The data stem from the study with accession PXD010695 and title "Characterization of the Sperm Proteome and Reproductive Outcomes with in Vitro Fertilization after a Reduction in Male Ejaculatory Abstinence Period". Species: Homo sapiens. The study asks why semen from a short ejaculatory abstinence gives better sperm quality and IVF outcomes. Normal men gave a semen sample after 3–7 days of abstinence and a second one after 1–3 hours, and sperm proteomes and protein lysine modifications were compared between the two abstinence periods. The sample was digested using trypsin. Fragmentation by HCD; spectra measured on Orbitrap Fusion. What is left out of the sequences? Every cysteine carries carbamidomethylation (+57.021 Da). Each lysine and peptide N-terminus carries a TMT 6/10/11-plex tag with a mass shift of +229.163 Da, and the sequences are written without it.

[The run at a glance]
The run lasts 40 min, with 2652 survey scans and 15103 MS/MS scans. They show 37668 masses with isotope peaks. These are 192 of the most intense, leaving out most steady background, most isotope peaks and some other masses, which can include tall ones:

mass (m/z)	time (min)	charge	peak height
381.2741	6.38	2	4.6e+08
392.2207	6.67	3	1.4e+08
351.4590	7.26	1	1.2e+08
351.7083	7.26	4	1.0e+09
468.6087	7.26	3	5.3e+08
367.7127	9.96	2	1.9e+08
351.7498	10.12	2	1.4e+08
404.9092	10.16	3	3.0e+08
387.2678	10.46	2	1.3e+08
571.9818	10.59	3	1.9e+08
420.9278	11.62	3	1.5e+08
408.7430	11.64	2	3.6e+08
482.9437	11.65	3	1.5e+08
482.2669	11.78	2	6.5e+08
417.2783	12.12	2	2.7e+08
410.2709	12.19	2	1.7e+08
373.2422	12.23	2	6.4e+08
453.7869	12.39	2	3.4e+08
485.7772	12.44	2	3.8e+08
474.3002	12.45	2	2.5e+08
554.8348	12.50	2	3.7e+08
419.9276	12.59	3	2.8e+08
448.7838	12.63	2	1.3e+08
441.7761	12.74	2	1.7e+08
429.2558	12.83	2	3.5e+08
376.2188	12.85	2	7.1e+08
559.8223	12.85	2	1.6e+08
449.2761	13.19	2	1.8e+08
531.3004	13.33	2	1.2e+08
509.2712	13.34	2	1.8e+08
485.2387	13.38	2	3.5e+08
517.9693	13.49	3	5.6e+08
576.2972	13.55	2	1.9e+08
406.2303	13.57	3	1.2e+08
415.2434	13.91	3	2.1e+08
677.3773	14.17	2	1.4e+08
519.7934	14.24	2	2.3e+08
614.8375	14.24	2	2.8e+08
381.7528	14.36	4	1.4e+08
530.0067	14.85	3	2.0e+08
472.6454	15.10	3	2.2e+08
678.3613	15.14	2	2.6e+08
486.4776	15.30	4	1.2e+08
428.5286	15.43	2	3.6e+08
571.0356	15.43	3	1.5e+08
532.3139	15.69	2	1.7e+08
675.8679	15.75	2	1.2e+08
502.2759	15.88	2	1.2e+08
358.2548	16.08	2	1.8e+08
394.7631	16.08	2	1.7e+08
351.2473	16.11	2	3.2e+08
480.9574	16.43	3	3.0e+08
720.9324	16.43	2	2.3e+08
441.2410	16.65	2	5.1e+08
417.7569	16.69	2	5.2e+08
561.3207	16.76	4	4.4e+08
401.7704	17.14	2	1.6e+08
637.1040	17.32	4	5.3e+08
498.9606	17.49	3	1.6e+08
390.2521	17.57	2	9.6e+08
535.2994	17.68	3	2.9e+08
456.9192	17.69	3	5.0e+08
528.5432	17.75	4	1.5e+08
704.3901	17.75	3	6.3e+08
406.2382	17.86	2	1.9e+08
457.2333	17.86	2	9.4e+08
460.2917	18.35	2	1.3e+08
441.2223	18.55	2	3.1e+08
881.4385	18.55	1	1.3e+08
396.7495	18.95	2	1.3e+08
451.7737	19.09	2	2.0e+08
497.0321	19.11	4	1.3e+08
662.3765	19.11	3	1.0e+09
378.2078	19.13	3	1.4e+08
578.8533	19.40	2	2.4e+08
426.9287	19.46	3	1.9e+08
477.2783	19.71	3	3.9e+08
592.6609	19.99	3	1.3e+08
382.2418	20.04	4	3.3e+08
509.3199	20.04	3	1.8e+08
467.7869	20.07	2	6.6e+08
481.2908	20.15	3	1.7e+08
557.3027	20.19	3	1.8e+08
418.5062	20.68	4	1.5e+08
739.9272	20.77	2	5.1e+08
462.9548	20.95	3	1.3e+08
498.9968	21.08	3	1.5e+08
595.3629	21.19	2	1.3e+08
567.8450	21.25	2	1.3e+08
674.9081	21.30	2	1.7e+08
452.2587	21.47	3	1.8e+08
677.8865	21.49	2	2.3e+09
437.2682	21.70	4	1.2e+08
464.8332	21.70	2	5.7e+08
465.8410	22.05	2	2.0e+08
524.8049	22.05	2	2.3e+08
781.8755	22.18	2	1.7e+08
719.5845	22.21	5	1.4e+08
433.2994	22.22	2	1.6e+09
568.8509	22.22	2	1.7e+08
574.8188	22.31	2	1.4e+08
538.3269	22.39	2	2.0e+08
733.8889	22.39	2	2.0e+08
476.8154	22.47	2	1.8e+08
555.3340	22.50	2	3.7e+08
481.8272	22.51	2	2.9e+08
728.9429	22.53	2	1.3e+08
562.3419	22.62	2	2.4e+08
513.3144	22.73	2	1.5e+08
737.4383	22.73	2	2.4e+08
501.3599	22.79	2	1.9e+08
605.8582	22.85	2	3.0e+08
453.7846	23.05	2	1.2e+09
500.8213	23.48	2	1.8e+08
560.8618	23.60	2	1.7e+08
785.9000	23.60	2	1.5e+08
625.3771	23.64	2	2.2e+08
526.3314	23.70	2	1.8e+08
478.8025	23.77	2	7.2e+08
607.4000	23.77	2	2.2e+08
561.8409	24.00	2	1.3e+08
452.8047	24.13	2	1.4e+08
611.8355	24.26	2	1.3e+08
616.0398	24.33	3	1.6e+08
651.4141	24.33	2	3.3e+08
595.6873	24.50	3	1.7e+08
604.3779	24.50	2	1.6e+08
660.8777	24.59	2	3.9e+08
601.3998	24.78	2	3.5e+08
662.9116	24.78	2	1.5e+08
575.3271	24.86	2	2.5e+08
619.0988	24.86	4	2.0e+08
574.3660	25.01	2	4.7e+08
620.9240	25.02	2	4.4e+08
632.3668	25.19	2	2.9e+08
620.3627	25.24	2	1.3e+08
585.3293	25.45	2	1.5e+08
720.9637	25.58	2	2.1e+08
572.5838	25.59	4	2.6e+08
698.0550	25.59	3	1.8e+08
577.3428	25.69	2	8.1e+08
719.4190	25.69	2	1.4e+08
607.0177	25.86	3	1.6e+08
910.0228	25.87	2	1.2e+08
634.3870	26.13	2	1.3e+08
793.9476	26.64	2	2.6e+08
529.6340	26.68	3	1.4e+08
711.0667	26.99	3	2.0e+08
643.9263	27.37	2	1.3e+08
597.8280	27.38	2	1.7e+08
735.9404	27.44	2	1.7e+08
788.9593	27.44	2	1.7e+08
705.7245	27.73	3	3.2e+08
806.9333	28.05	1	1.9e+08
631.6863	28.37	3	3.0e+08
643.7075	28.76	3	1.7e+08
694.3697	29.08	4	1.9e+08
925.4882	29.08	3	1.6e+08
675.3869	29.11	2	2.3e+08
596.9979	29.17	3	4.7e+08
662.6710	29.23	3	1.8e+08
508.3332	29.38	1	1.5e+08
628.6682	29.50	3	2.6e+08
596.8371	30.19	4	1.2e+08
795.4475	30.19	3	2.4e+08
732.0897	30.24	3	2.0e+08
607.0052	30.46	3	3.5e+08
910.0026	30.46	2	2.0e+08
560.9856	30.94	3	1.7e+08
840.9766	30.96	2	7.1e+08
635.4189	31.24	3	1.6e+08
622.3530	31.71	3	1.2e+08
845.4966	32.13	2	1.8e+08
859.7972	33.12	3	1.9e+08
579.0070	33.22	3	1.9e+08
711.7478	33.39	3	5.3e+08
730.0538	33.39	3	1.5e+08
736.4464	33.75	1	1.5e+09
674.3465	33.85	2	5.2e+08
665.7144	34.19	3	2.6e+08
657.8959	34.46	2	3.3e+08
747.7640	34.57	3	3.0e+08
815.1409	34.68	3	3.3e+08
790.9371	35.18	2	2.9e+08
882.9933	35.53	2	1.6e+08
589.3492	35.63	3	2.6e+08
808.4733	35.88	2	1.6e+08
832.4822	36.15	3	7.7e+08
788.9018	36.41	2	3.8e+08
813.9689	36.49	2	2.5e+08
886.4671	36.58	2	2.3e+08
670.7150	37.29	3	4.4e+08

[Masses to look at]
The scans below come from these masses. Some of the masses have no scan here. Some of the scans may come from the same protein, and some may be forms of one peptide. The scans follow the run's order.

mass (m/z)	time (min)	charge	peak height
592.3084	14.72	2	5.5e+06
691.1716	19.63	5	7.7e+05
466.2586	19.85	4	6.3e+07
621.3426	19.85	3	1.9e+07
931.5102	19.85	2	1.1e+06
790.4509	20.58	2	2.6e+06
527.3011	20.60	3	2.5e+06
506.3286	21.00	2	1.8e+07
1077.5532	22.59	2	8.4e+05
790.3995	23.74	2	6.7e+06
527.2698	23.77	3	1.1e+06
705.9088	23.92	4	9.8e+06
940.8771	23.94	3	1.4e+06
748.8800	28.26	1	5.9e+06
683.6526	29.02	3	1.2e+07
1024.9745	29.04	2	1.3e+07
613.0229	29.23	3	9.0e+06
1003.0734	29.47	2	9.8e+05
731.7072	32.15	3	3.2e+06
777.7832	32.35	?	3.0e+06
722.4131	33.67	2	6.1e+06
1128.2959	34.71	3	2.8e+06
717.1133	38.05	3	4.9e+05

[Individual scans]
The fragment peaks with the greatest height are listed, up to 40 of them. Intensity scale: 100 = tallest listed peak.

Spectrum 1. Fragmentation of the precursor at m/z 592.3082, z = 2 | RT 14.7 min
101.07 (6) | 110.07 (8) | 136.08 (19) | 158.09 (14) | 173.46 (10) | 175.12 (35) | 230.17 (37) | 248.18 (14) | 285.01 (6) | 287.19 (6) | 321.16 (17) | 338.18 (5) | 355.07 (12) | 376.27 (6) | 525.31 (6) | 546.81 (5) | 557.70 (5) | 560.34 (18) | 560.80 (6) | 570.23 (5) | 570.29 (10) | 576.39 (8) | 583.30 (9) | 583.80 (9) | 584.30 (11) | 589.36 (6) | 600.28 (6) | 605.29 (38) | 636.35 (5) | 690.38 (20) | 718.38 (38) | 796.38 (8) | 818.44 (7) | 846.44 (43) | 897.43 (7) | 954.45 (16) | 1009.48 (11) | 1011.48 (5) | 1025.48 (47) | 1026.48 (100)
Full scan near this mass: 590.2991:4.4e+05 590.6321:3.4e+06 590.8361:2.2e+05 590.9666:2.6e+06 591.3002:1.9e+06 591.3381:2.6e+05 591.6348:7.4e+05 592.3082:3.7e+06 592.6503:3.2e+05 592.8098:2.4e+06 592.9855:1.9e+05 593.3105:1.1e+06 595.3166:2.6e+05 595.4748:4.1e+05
Assignments:
ion	m/z
b6	846.44
b5	718.38
b4	605.29
cleaved tag	230.17
y1	175.12
a5	690.38
immonium Y	136.08
y2-NH3	321.16
y1-NH3	158.09
p-NH3^2 iso1	584.30
p-NH3^2	583.80
p-H2O^2	583.30
y6	796.38
a6	818.44
y7	897.43
immonium Q	101.07
b1	287.19
y2	338.18
y5	636.35
Hits: {"GTCGIQYR": "secure"}
From: DNA-directed RNA polymerase II subunit RPB2 (POLR2B, P30876)

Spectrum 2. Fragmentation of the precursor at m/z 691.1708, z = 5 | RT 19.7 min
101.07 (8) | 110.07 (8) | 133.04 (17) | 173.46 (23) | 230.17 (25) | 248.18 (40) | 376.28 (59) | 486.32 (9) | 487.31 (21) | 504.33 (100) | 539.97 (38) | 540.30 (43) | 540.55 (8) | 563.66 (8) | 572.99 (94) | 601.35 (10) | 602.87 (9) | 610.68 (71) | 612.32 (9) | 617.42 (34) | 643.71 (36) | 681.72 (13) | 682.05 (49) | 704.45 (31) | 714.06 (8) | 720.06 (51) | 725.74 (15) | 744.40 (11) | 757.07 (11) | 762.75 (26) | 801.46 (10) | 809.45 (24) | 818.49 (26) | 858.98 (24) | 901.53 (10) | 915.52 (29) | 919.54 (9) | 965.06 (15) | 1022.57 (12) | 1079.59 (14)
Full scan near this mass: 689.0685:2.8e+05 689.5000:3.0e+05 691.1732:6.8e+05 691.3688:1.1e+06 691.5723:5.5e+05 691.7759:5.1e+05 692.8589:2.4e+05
Assignments: -
Hits: no peptide assigned

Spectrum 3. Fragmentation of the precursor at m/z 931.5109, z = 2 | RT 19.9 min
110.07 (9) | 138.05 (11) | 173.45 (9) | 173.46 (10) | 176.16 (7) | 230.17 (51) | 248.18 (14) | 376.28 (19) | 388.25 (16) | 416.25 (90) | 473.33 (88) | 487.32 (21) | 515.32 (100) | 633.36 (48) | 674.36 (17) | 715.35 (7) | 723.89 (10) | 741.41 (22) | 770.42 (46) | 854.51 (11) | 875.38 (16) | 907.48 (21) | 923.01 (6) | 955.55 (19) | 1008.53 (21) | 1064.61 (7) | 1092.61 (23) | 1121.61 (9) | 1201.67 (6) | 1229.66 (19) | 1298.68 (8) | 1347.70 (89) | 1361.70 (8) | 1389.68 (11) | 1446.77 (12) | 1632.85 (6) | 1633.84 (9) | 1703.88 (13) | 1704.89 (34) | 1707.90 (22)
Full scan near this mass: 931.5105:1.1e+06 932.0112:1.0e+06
Assignments:
ion	m/z
b2	515.32
b1	416.25
y9	1347.70
y2	473.33
cleaved tag	230.17
y3	633.36
y4	770.42
b7	1092.61
b4	741.41
y5	907.48
y6	1008.53
a2	487.32
b6	955.55
b8	1229.66
y1	376.28
y9^2	674.36
a1	388.25
y10	1446.77
b9	1389.68
y10^2	723.89
y7	1121.61
immonium H	110.07
a9	1361.70
a7	1064.61
int(PEITHH)	715.35
a8	1201.67
Hits: {"WVPEITHHCPK": "secure"}
From: Cell division control protein 42 homolog (CDC42, P60953)

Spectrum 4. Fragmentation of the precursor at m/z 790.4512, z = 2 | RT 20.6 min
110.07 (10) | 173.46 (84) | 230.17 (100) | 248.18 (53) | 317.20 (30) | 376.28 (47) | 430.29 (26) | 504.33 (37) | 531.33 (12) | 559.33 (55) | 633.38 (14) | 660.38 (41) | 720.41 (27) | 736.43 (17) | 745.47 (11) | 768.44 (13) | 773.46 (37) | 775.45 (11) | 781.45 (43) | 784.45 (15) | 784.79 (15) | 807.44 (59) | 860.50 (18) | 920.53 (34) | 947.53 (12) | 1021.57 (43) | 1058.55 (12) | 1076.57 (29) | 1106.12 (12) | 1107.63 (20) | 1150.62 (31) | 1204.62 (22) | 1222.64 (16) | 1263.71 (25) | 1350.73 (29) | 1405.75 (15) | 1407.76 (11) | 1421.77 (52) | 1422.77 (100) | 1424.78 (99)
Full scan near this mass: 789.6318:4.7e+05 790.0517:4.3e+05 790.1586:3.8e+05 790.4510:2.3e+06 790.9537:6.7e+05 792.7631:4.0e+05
Assignments:
ion	m/z
cleaved tag	230.17
y5	807.44
b3	559.33
y1	376.28
p-H2O^2	781.45
y7	1021.57
b4	660.38
b5	773.46
y2	504.33
y6	920.53
y8	1150.62
b1	317.20
b8	1076.57
y4	720.41
b2	430.29
y9	1263.71
b9	1204.62
b6	860.50
y3	633.38
b8-H2O	1058.55
a3	531.33
b7	947.53
a5	745.47
Hits: {"SLETLSSEQK": "secure"}
From: WD repeat-containing protein 35 (WDR35, Q9P2L0)

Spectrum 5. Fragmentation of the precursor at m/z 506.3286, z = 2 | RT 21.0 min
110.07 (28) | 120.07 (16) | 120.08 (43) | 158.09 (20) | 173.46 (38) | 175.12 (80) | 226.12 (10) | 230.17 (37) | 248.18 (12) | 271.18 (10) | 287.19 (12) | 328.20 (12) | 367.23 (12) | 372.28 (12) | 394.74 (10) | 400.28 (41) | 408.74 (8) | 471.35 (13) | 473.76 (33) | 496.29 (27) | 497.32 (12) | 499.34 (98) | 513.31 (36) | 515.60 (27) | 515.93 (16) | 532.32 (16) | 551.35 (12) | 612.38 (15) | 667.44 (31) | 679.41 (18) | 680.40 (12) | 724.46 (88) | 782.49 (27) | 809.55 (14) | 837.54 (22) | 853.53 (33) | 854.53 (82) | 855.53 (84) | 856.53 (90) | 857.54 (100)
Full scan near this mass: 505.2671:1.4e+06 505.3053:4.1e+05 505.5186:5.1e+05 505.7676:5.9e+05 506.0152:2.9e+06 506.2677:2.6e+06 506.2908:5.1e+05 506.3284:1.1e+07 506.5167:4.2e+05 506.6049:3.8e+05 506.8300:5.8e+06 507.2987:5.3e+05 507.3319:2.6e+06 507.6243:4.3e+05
Assignments:
ion	m/z
b3	499.34
b6	724.46
y1	175.12
b2	400.28
cleaved tag	230.17
y5	513.31
b5	667.44
y5-NH3	496.29
b7	837.54
y1-NH3	158.09
y6	612.38
a7	809.55
a3	471.35
y3-NH3	328.20
b1	287.19
a2	372.28
p-H2O^2	497.32
y2-NH3	271.18
int(PAG)	226.12
Hits: {"GLVPAGIR": "secure"}
From: Mitochondrial dicarboxylate carrier (SLC25A10, Q9UBX3)

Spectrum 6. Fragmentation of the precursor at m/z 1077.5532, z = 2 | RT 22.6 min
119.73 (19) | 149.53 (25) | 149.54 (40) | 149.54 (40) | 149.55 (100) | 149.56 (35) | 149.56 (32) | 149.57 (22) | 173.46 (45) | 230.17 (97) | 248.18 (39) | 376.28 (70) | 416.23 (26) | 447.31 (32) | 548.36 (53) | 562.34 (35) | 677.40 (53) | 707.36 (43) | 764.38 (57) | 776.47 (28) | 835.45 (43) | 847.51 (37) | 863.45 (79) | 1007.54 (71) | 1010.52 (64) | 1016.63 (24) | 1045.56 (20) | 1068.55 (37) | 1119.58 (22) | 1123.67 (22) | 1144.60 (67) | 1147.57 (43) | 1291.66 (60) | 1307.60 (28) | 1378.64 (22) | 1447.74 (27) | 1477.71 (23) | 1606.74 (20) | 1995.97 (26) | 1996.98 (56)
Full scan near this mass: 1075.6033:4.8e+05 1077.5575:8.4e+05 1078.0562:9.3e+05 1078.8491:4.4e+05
Assignments:
ion	m/z
cleaved tag	230.17
b6	863.45
y7	1007.54
y1	376.28
y8	1144.60
b7	1010.52
y9	1291.66
b5	764.38
y3	548.36
y4	677.40
b4	707.36
a6	835.45
b8	1147.57
y6	847.51
p-H2O^2	1068.55
y2	447.31
y5	776.47
b9	1307.60
y11	1447.74
b2	416.23
b11	1477.71
a8	1119.58
b10	1378.64
b12	1606.74
Hits: {"GEYQGVFHCAVETAK": "secure"}
From: Mitochondrial dicarboxylate carrier (SLC25A10, Q9UBX3)

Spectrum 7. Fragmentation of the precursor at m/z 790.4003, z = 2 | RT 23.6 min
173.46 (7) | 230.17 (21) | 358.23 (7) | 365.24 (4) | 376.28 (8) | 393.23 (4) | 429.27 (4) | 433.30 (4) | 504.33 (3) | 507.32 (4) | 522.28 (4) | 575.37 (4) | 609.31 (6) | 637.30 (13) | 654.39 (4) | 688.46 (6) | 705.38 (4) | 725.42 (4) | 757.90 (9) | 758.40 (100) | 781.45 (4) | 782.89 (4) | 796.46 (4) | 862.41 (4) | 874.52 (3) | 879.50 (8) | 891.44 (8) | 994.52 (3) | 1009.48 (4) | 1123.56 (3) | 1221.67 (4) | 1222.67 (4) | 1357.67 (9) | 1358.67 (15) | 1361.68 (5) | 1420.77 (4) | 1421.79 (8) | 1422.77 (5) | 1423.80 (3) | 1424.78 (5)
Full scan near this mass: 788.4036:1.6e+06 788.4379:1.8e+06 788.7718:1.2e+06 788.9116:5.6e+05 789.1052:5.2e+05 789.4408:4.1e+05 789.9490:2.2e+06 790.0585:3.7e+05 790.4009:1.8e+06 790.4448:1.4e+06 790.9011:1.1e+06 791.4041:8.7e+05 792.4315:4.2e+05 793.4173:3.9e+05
Assignments:
ion	m/z
p-CH4SO^2	758.40
cleaved tag	230.17
b3	637.30
y1	376.28
y6-CH4SO	879.50
a3	609.31
b6-CH4SO	862.41
y2	507.32
y5	796.46
b7-CH4SO	1009.48
y3	654.39
b1	393.23
a1	365.24
b2	522.28
y4	725.42
y7-CH4SO	994.52
y8-CH4SO	1123.56
Hits: {"YEDM[+15.9949]AAFMK": "secure"}
From: 14-3-3 protein sigma (SFN, P31947)

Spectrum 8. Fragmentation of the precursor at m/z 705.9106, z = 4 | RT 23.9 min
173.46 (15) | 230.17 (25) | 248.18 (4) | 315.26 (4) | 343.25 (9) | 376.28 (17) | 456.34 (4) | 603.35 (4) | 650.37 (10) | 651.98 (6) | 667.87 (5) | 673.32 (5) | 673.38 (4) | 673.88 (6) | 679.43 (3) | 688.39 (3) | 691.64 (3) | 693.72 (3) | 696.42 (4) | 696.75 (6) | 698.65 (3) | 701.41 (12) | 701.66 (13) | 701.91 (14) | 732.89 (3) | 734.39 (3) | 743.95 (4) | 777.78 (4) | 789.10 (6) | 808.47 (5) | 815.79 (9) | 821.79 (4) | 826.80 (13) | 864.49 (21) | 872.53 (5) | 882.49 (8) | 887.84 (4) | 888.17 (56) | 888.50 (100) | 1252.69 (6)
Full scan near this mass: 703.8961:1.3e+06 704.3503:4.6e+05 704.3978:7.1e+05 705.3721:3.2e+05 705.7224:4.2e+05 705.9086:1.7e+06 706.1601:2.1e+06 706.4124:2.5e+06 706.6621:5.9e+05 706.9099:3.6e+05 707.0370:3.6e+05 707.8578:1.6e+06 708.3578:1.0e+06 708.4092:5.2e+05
Assignments:
ion	m/z
cleaved tag	230.17
y1	376.28
p-NH3^4 iso1	701.91
p-NH3^4	701.66
y16^3	826.80
p-H2O^4	701.41
y11^3	650.37
b16^3	815.79
b1	343.25
y15^3	789.10
b12^3 iso1	696.75
b10^2	808.47
y8^2	667.87
b6	872.53
b2	456.34
a1	315.26
b9^2	743.95
b12^3	696.42
y7^2	603.35
y5	734.39
b8^2	679.43
Hits: {"IISSIEQKEENKGGEDK": "secure"}
From: 14-3-3 protein epsilon (YWHAE, P62258)

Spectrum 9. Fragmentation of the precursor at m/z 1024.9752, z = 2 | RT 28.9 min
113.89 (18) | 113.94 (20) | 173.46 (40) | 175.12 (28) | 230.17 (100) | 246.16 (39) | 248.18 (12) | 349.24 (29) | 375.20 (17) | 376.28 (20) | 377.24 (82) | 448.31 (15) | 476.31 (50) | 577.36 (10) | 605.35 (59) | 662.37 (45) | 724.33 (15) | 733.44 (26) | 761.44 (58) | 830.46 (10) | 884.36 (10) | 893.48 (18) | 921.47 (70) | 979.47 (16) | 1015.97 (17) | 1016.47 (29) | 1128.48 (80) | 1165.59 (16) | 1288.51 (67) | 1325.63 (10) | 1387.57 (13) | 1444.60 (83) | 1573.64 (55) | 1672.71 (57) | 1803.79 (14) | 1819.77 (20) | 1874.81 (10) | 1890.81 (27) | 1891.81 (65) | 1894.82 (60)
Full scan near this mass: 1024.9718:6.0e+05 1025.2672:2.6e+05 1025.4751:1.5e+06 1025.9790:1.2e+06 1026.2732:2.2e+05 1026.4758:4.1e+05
Assignments:
ion	m/z
cleaved tag	230.17
y12	1444.60
b1	377.24
y9	1128.48
b6	921.47
y10	1288.51
b3	605.35
b5	761.44
y14	1672.71
y13	1573.64
b2	476.31
b4	662.37
y2	246.16
a1	349.24
p-NH3^2	1016.47
y1	175.12
a5	733.44
a6	893.48
p-H2O^2	1015.97
y3	375.20
b8	1165.59
a2	448.31
y6	724.33
b13	1803.79
y11	1387.57
y7	884.36
b9	1325.63
a3	577.36
Hits: {"FVEGVCPFCGYEEAR": "secure"}
From: Methionine--tRNA ligase, cytoplasmic (MARS1, P56192)

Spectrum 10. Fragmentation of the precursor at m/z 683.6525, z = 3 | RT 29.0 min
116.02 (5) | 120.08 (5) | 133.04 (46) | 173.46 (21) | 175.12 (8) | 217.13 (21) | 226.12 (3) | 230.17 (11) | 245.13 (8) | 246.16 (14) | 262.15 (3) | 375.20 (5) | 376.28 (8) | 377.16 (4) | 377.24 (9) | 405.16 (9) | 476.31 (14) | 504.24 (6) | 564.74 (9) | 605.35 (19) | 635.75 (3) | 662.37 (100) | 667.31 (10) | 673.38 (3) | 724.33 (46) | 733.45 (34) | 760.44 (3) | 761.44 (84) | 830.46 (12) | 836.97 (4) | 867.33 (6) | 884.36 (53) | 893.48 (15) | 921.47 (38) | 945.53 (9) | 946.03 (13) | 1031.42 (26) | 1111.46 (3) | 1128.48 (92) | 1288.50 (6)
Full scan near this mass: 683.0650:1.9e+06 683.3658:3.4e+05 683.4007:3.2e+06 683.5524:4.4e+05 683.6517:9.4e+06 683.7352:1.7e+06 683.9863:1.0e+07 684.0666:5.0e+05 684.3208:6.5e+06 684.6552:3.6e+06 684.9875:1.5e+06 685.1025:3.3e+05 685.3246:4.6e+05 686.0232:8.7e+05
Same neutral mass as scan 9, in a different charge state and at about the same time. The peaks in common include scan 9's b6, y1, y2, y3, y6, y7, y9 and y10.
Assignments:
ion	m/z
b4	662.37
y9	1128.48
b5	761.44
y7	884.36
immonium C(cam)	133.04
y6	724.33
b6	921.47
a5	733.45
y8	1031.42
int(PF-CO)	217.13
b3	605.35
a6	893.48
y2	246.16
b2	476.31
cleaved tag	230.17
y5	667.31
b1	377.24
int(CPF)	405.16
y9^2	564.74
y1	175.12
int(PF)	245.13
y4	504.24
y10	1288.50
y7-NH3	867.33
immonium F	120.08
y3	375.20
y9-NH3	1111.46
y10-H2O^2	635.75
Hits: {"FVEGVCPFCGYEEAR": "secure"}
From: Methionine--tRNA ligase, cytoplasmic (MARS1, P56192)

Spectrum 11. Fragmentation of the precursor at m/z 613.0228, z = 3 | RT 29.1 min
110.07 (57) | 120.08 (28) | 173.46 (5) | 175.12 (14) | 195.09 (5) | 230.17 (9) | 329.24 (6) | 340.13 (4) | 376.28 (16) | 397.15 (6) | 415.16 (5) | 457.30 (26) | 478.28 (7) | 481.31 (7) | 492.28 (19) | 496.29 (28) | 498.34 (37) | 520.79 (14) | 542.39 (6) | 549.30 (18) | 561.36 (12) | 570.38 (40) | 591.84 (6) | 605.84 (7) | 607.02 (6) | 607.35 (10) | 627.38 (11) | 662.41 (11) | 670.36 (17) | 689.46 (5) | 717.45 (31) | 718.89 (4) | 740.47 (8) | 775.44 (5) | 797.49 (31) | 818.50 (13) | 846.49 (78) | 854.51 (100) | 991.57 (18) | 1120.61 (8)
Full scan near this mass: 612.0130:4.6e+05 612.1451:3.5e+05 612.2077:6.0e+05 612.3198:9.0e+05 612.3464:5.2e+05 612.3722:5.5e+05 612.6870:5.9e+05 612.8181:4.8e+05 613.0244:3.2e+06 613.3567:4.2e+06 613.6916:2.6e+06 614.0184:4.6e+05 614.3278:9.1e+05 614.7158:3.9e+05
Assignments:
ion	m/z
y8	854.51
b5	846.49
immonium H	110.07
b3	570.38
y4	498.34
y7	797.49
b4	717.45
y9^2	496.29
immonium F	120.08
b2	457.30
b6^2	492.28
y9	991.57
b8^2	549.30
b10^2	670.36
y1	175.12
b7^2	520.79
a5	818.50
y5	627.38
p-H2O^3 iso1	607.35
cleaved tag	230.17
y6	740.47
y10	1120.61
b9^2	605.84
y4-NH3	481.31
a3	542.39
p-H2O^3	607.02
b1	329.24
int(HG)	195.09
a4	689.46
b12^2	775.44
b11^2	718.89
Hits: {"VQIFEHGGLEPLIR": "secure"}
From: Armadillo repeat-containing protein 3 (ARMC3, Q5W041)

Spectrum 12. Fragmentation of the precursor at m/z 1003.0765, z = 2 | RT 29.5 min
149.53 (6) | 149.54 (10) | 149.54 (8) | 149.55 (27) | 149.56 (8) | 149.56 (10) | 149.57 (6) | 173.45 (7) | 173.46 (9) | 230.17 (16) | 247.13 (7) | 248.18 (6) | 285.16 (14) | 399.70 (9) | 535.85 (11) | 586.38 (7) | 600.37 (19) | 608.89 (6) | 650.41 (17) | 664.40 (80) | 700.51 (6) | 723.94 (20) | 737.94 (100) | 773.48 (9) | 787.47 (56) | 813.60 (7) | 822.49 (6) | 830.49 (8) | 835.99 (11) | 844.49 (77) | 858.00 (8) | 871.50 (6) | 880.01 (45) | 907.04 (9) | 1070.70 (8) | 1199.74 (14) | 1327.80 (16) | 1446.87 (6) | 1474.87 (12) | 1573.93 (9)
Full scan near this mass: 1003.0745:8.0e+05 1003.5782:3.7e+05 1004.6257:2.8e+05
Assignments:
ion	m/z
b8^2	737.94
b7^2	664.40
b10^2	844.49
b9^2	787.47
b11^2	880.01
b6^2	600.37
b7	1327.80
cleaved tag	230.17
int(VNA)	285.16
b6	1199.74
b8	1474.87
b10-NH3^2	835.99
b9	1573.93
b5	1070.70
b3	813.60
y2	247.13
b2	700.51
a8	1446.87
b11-NH3^2	871.50
Hits: {"LKLQEEQFVNAVE": "secure"}
From: Xaa-Arg dipeptidase (PM20D2, Q8IYS1)

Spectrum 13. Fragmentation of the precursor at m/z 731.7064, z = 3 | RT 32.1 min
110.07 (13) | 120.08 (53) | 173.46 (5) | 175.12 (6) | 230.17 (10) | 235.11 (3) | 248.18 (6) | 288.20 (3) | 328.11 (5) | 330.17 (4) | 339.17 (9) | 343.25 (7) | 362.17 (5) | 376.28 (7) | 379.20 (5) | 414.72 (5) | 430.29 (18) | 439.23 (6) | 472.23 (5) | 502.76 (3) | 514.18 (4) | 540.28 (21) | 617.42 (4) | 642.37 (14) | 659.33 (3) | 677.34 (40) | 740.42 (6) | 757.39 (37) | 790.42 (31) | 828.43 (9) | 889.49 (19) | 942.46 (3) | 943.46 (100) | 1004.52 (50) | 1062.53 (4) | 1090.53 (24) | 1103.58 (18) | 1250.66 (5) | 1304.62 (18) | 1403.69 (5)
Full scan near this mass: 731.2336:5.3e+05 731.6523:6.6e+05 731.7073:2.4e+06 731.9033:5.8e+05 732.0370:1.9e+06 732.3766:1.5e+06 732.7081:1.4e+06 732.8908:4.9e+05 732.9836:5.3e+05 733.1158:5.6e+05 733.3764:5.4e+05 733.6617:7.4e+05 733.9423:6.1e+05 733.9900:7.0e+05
Assignments:
ion	m/z
b7	943.46
immonium F	120.08
y8	1004.52
y5	677.34
b5	757.39
y6	790.42
b8	1090.53
y4	540.28
y7	889.49
b2	430.29
b10	1304.62
y9	1103.58
b4	642.37
immonium H	110.07
cleaved tag	230.17
b6	828.43
y5^2	339.17
b1	343.25
y1	175.12
y3	439.23
b11	1403.69
y10	1250.66
int(DFV)	362.17
int(PDD)	328.11
y5-H2O^2	330.17
a8	1062.53
int(PDDAD)	514.18
y5-H2O	659.33
y8^2	502.76
Hits: {"LSPDDADFVDVLHTYTR": "secure"}
From: Endothelial lipase (LIPG, Q9Y5X9)

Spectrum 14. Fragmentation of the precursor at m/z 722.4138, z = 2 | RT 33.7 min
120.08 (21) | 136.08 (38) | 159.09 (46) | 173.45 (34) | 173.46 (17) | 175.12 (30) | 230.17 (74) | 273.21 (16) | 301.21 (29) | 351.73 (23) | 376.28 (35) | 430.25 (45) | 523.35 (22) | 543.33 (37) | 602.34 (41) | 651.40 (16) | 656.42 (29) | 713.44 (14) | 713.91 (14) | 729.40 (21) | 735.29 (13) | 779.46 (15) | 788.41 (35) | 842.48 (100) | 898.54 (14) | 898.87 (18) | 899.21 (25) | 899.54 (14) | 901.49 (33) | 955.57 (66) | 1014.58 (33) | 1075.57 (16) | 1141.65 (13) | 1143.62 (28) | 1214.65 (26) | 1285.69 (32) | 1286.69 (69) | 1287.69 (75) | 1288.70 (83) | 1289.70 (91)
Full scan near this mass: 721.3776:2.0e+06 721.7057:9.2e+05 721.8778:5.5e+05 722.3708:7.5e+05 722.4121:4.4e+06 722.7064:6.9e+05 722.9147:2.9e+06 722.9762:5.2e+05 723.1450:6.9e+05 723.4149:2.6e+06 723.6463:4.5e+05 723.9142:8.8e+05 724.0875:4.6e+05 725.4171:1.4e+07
Assignments:
ion	m/z
b6	842.48
cleaved tag	230.17
b7	955.57
immonium W	159.09
b2	430.25
y5	602.34
b3	543.33
y7	788.41
y9	1014.58
y8	901.49
y1	175.12
b1	301.21
b4	656.42
y10	1143.62
a1	273.21
b5	713.44
b8	1141.65
Hits: {"AELLGELWAGR": "secure"}
From: Uncharacterized protein C2orf81 (C2orf81, A6NN90)

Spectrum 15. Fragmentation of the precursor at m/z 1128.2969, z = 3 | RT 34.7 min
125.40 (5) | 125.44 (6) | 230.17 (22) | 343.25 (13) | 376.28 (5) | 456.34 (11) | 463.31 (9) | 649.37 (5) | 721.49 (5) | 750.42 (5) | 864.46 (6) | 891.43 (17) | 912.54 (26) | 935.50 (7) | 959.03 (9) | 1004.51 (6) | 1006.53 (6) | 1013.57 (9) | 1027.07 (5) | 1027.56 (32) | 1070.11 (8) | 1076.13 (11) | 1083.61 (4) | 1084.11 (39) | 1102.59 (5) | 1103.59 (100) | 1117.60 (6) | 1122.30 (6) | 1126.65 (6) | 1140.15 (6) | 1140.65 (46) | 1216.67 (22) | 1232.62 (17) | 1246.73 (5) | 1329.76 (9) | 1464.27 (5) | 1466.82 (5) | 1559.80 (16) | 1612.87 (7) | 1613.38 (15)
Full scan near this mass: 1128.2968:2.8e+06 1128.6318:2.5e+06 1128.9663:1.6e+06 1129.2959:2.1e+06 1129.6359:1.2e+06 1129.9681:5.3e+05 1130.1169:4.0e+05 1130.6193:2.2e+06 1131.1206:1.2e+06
Assignments:
ion	m/z
y9	1103.59
b15^2	1140.65
b14^2	1084.11
b13^2	1027.56
y13^2	912.54
y10	1216.67
cleaved tag	230.17
b8	1232.62
b5	891.43
b11	1559.80
b1	343.25
b2	456.34
y16^2	1076.13
y11	1329.76
b12^2	959.03
y2	463.31
y7	935.50
y6	864.46
y8	1006.53
b7	1117.60
b6	1004.51
p-H2O^3	1122.30
y4	649.37
y5	750.42
int(KHLI)	721.49
y19^2	1246.73
y12	1466.82
y22^2	1464.27
y1	376.28
Hits: {"LICCDILDVLDKHLIPAANTGESK": "secure"}
From: 14-3-3 protein epsilon (YWHAE, P62258)

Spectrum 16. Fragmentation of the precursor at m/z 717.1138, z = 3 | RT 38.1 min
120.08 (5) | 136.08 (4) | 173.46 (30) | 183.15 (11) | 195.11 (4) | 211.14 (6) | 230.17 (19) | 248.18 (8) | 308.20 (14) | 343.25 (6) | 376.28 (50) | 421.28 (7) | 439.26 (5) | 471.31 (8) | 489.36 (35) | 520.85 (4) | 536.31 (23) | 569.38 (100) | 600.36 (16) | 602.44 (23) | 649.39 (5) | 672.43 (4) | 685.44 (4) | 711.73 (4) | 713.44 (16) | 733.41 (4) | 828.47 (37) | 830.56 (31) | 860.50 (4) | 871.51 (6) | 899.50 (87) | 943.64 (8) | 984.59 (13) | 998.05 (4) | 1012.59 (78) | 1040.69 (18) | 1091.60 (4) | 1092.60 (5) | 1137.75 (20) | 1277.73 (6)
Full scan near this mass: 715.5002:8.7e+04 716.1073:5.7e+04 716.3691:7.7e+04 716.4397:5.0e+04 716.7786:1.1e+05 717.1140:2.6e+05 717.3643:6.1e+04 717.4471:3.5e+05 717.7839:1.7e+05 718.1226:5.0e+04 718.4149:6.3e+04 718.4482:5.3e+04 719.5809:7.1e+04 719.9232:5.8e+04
Assignments:
ion	m/z
y8^2	569.38
b6	899.50
b7	1012.59
y1	376.28
b5	828.47
y2	489.36
y5	830.56
y3	602.44
int(PPILD)	536.31
y8	1137.75
cleaved tag	230.17
y7	1040.69
b3	600.36
b4	713.44
int(IPP)	308.20
a7	984.59
int(IP-CO)	183.15
y6	943.64
b2	471.31
int(IPPI)	421.28
b1	343.25
a6	871.51
int(IP)	211.14
int(PPILDL)	649.39
int(PILD)	439.26
y7^2	520.85
a4	685.44
int(PP)	195.11
Hits: {"LQELN[+0.9840]AIPPILDLLK": "secure"}
From: Armadillo repeat-containing protein 3 (ARMC3, Q5W041)

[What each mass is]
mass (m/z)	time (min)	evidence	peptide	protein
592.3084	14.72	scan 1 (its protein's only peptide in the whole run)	GTCGIQYR	POLR2B (rests on one peptide)
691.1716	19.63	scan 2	not assigned	-
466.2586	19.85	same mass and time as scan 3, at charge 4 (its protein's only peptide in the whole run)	WVPEITHHCPK	CDC42 (rests on one peptide)
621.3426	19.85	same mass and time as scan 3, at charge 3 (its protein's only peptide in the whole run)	WVPEITHHCPK	CDC42 (rests on one peptide)
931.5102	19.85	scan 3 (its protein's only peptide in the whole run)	WVPEITHHCPK	CDC42 (rests on one peptide)
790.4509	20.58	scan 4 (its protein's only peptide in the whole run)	SLETLSSEQK	WDR35 (rests on one peptide)
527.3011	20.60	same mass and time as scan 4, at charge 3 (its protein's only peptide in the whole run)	SLETLSSEQK	WDR35 (rests on one peptide)
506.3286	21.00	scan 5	GLVPAGIR	SLC25A10
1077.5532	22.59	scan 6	GEYQGVFHCAVETAK	SLC25A10
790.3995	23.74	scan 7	YEDM[+15.9949]AAFMK	SFN
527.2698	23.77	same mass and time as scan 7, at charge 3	YEDM[+15.9949]AAFMK	SFN
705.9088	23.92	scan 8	IISSIEQKEENKGGEDK	YWHAE
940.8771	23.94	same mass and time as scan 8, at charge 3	IISSIEQKEENKGGEDK	YWHAE
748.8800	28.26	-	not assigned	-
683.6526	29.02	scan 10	FVEGVCPFCGYEEAR	MARS1
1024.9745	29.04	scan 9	FVEGVCPFCGYEEAR	MARS1
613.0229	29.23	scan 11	VQIFEHGGLEPLIR	ARMC3
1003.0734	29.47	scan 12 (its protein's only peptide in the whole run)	LKLQEEQFVNAVE	PM20D2 (rests on one peptide)
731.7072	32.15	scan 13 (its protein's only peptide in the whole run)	LSPDDADFVDVLHTYTR	LIPG (rests on one peptide)
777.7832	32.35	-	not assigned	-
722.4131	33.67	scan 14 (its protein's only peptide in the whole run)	AELLGELWAGR	C2orf81 (rests on one peptide)
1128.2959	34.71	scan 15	LICCDILDVLDKHLIPAANTGESK	YWHAE
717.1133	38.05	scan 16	LQELN[+0.9840]AIPPILDLLK	ARMC3

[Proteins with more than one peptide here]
- Scans 5 and 6: 2 peptides of Mitochondrial dicarboxylate carrier (SLC25A10, Q9UBX3). These scans cover residues 232-246 and 255-262 of its 287 residues.
- Scans 8 and 15: 2 peptides of 14-3-3 protein epsilon (YWHAE, P62258). These scans cover residues 62-78 and 95-118 of its 255 residues.
- Scans 11 and 16: 2 peptides of Armadillo repeat-containing protein 3 (ARMC3, Q5W041). These scans cover residues 144-157 and 187-201 of its 872 residues.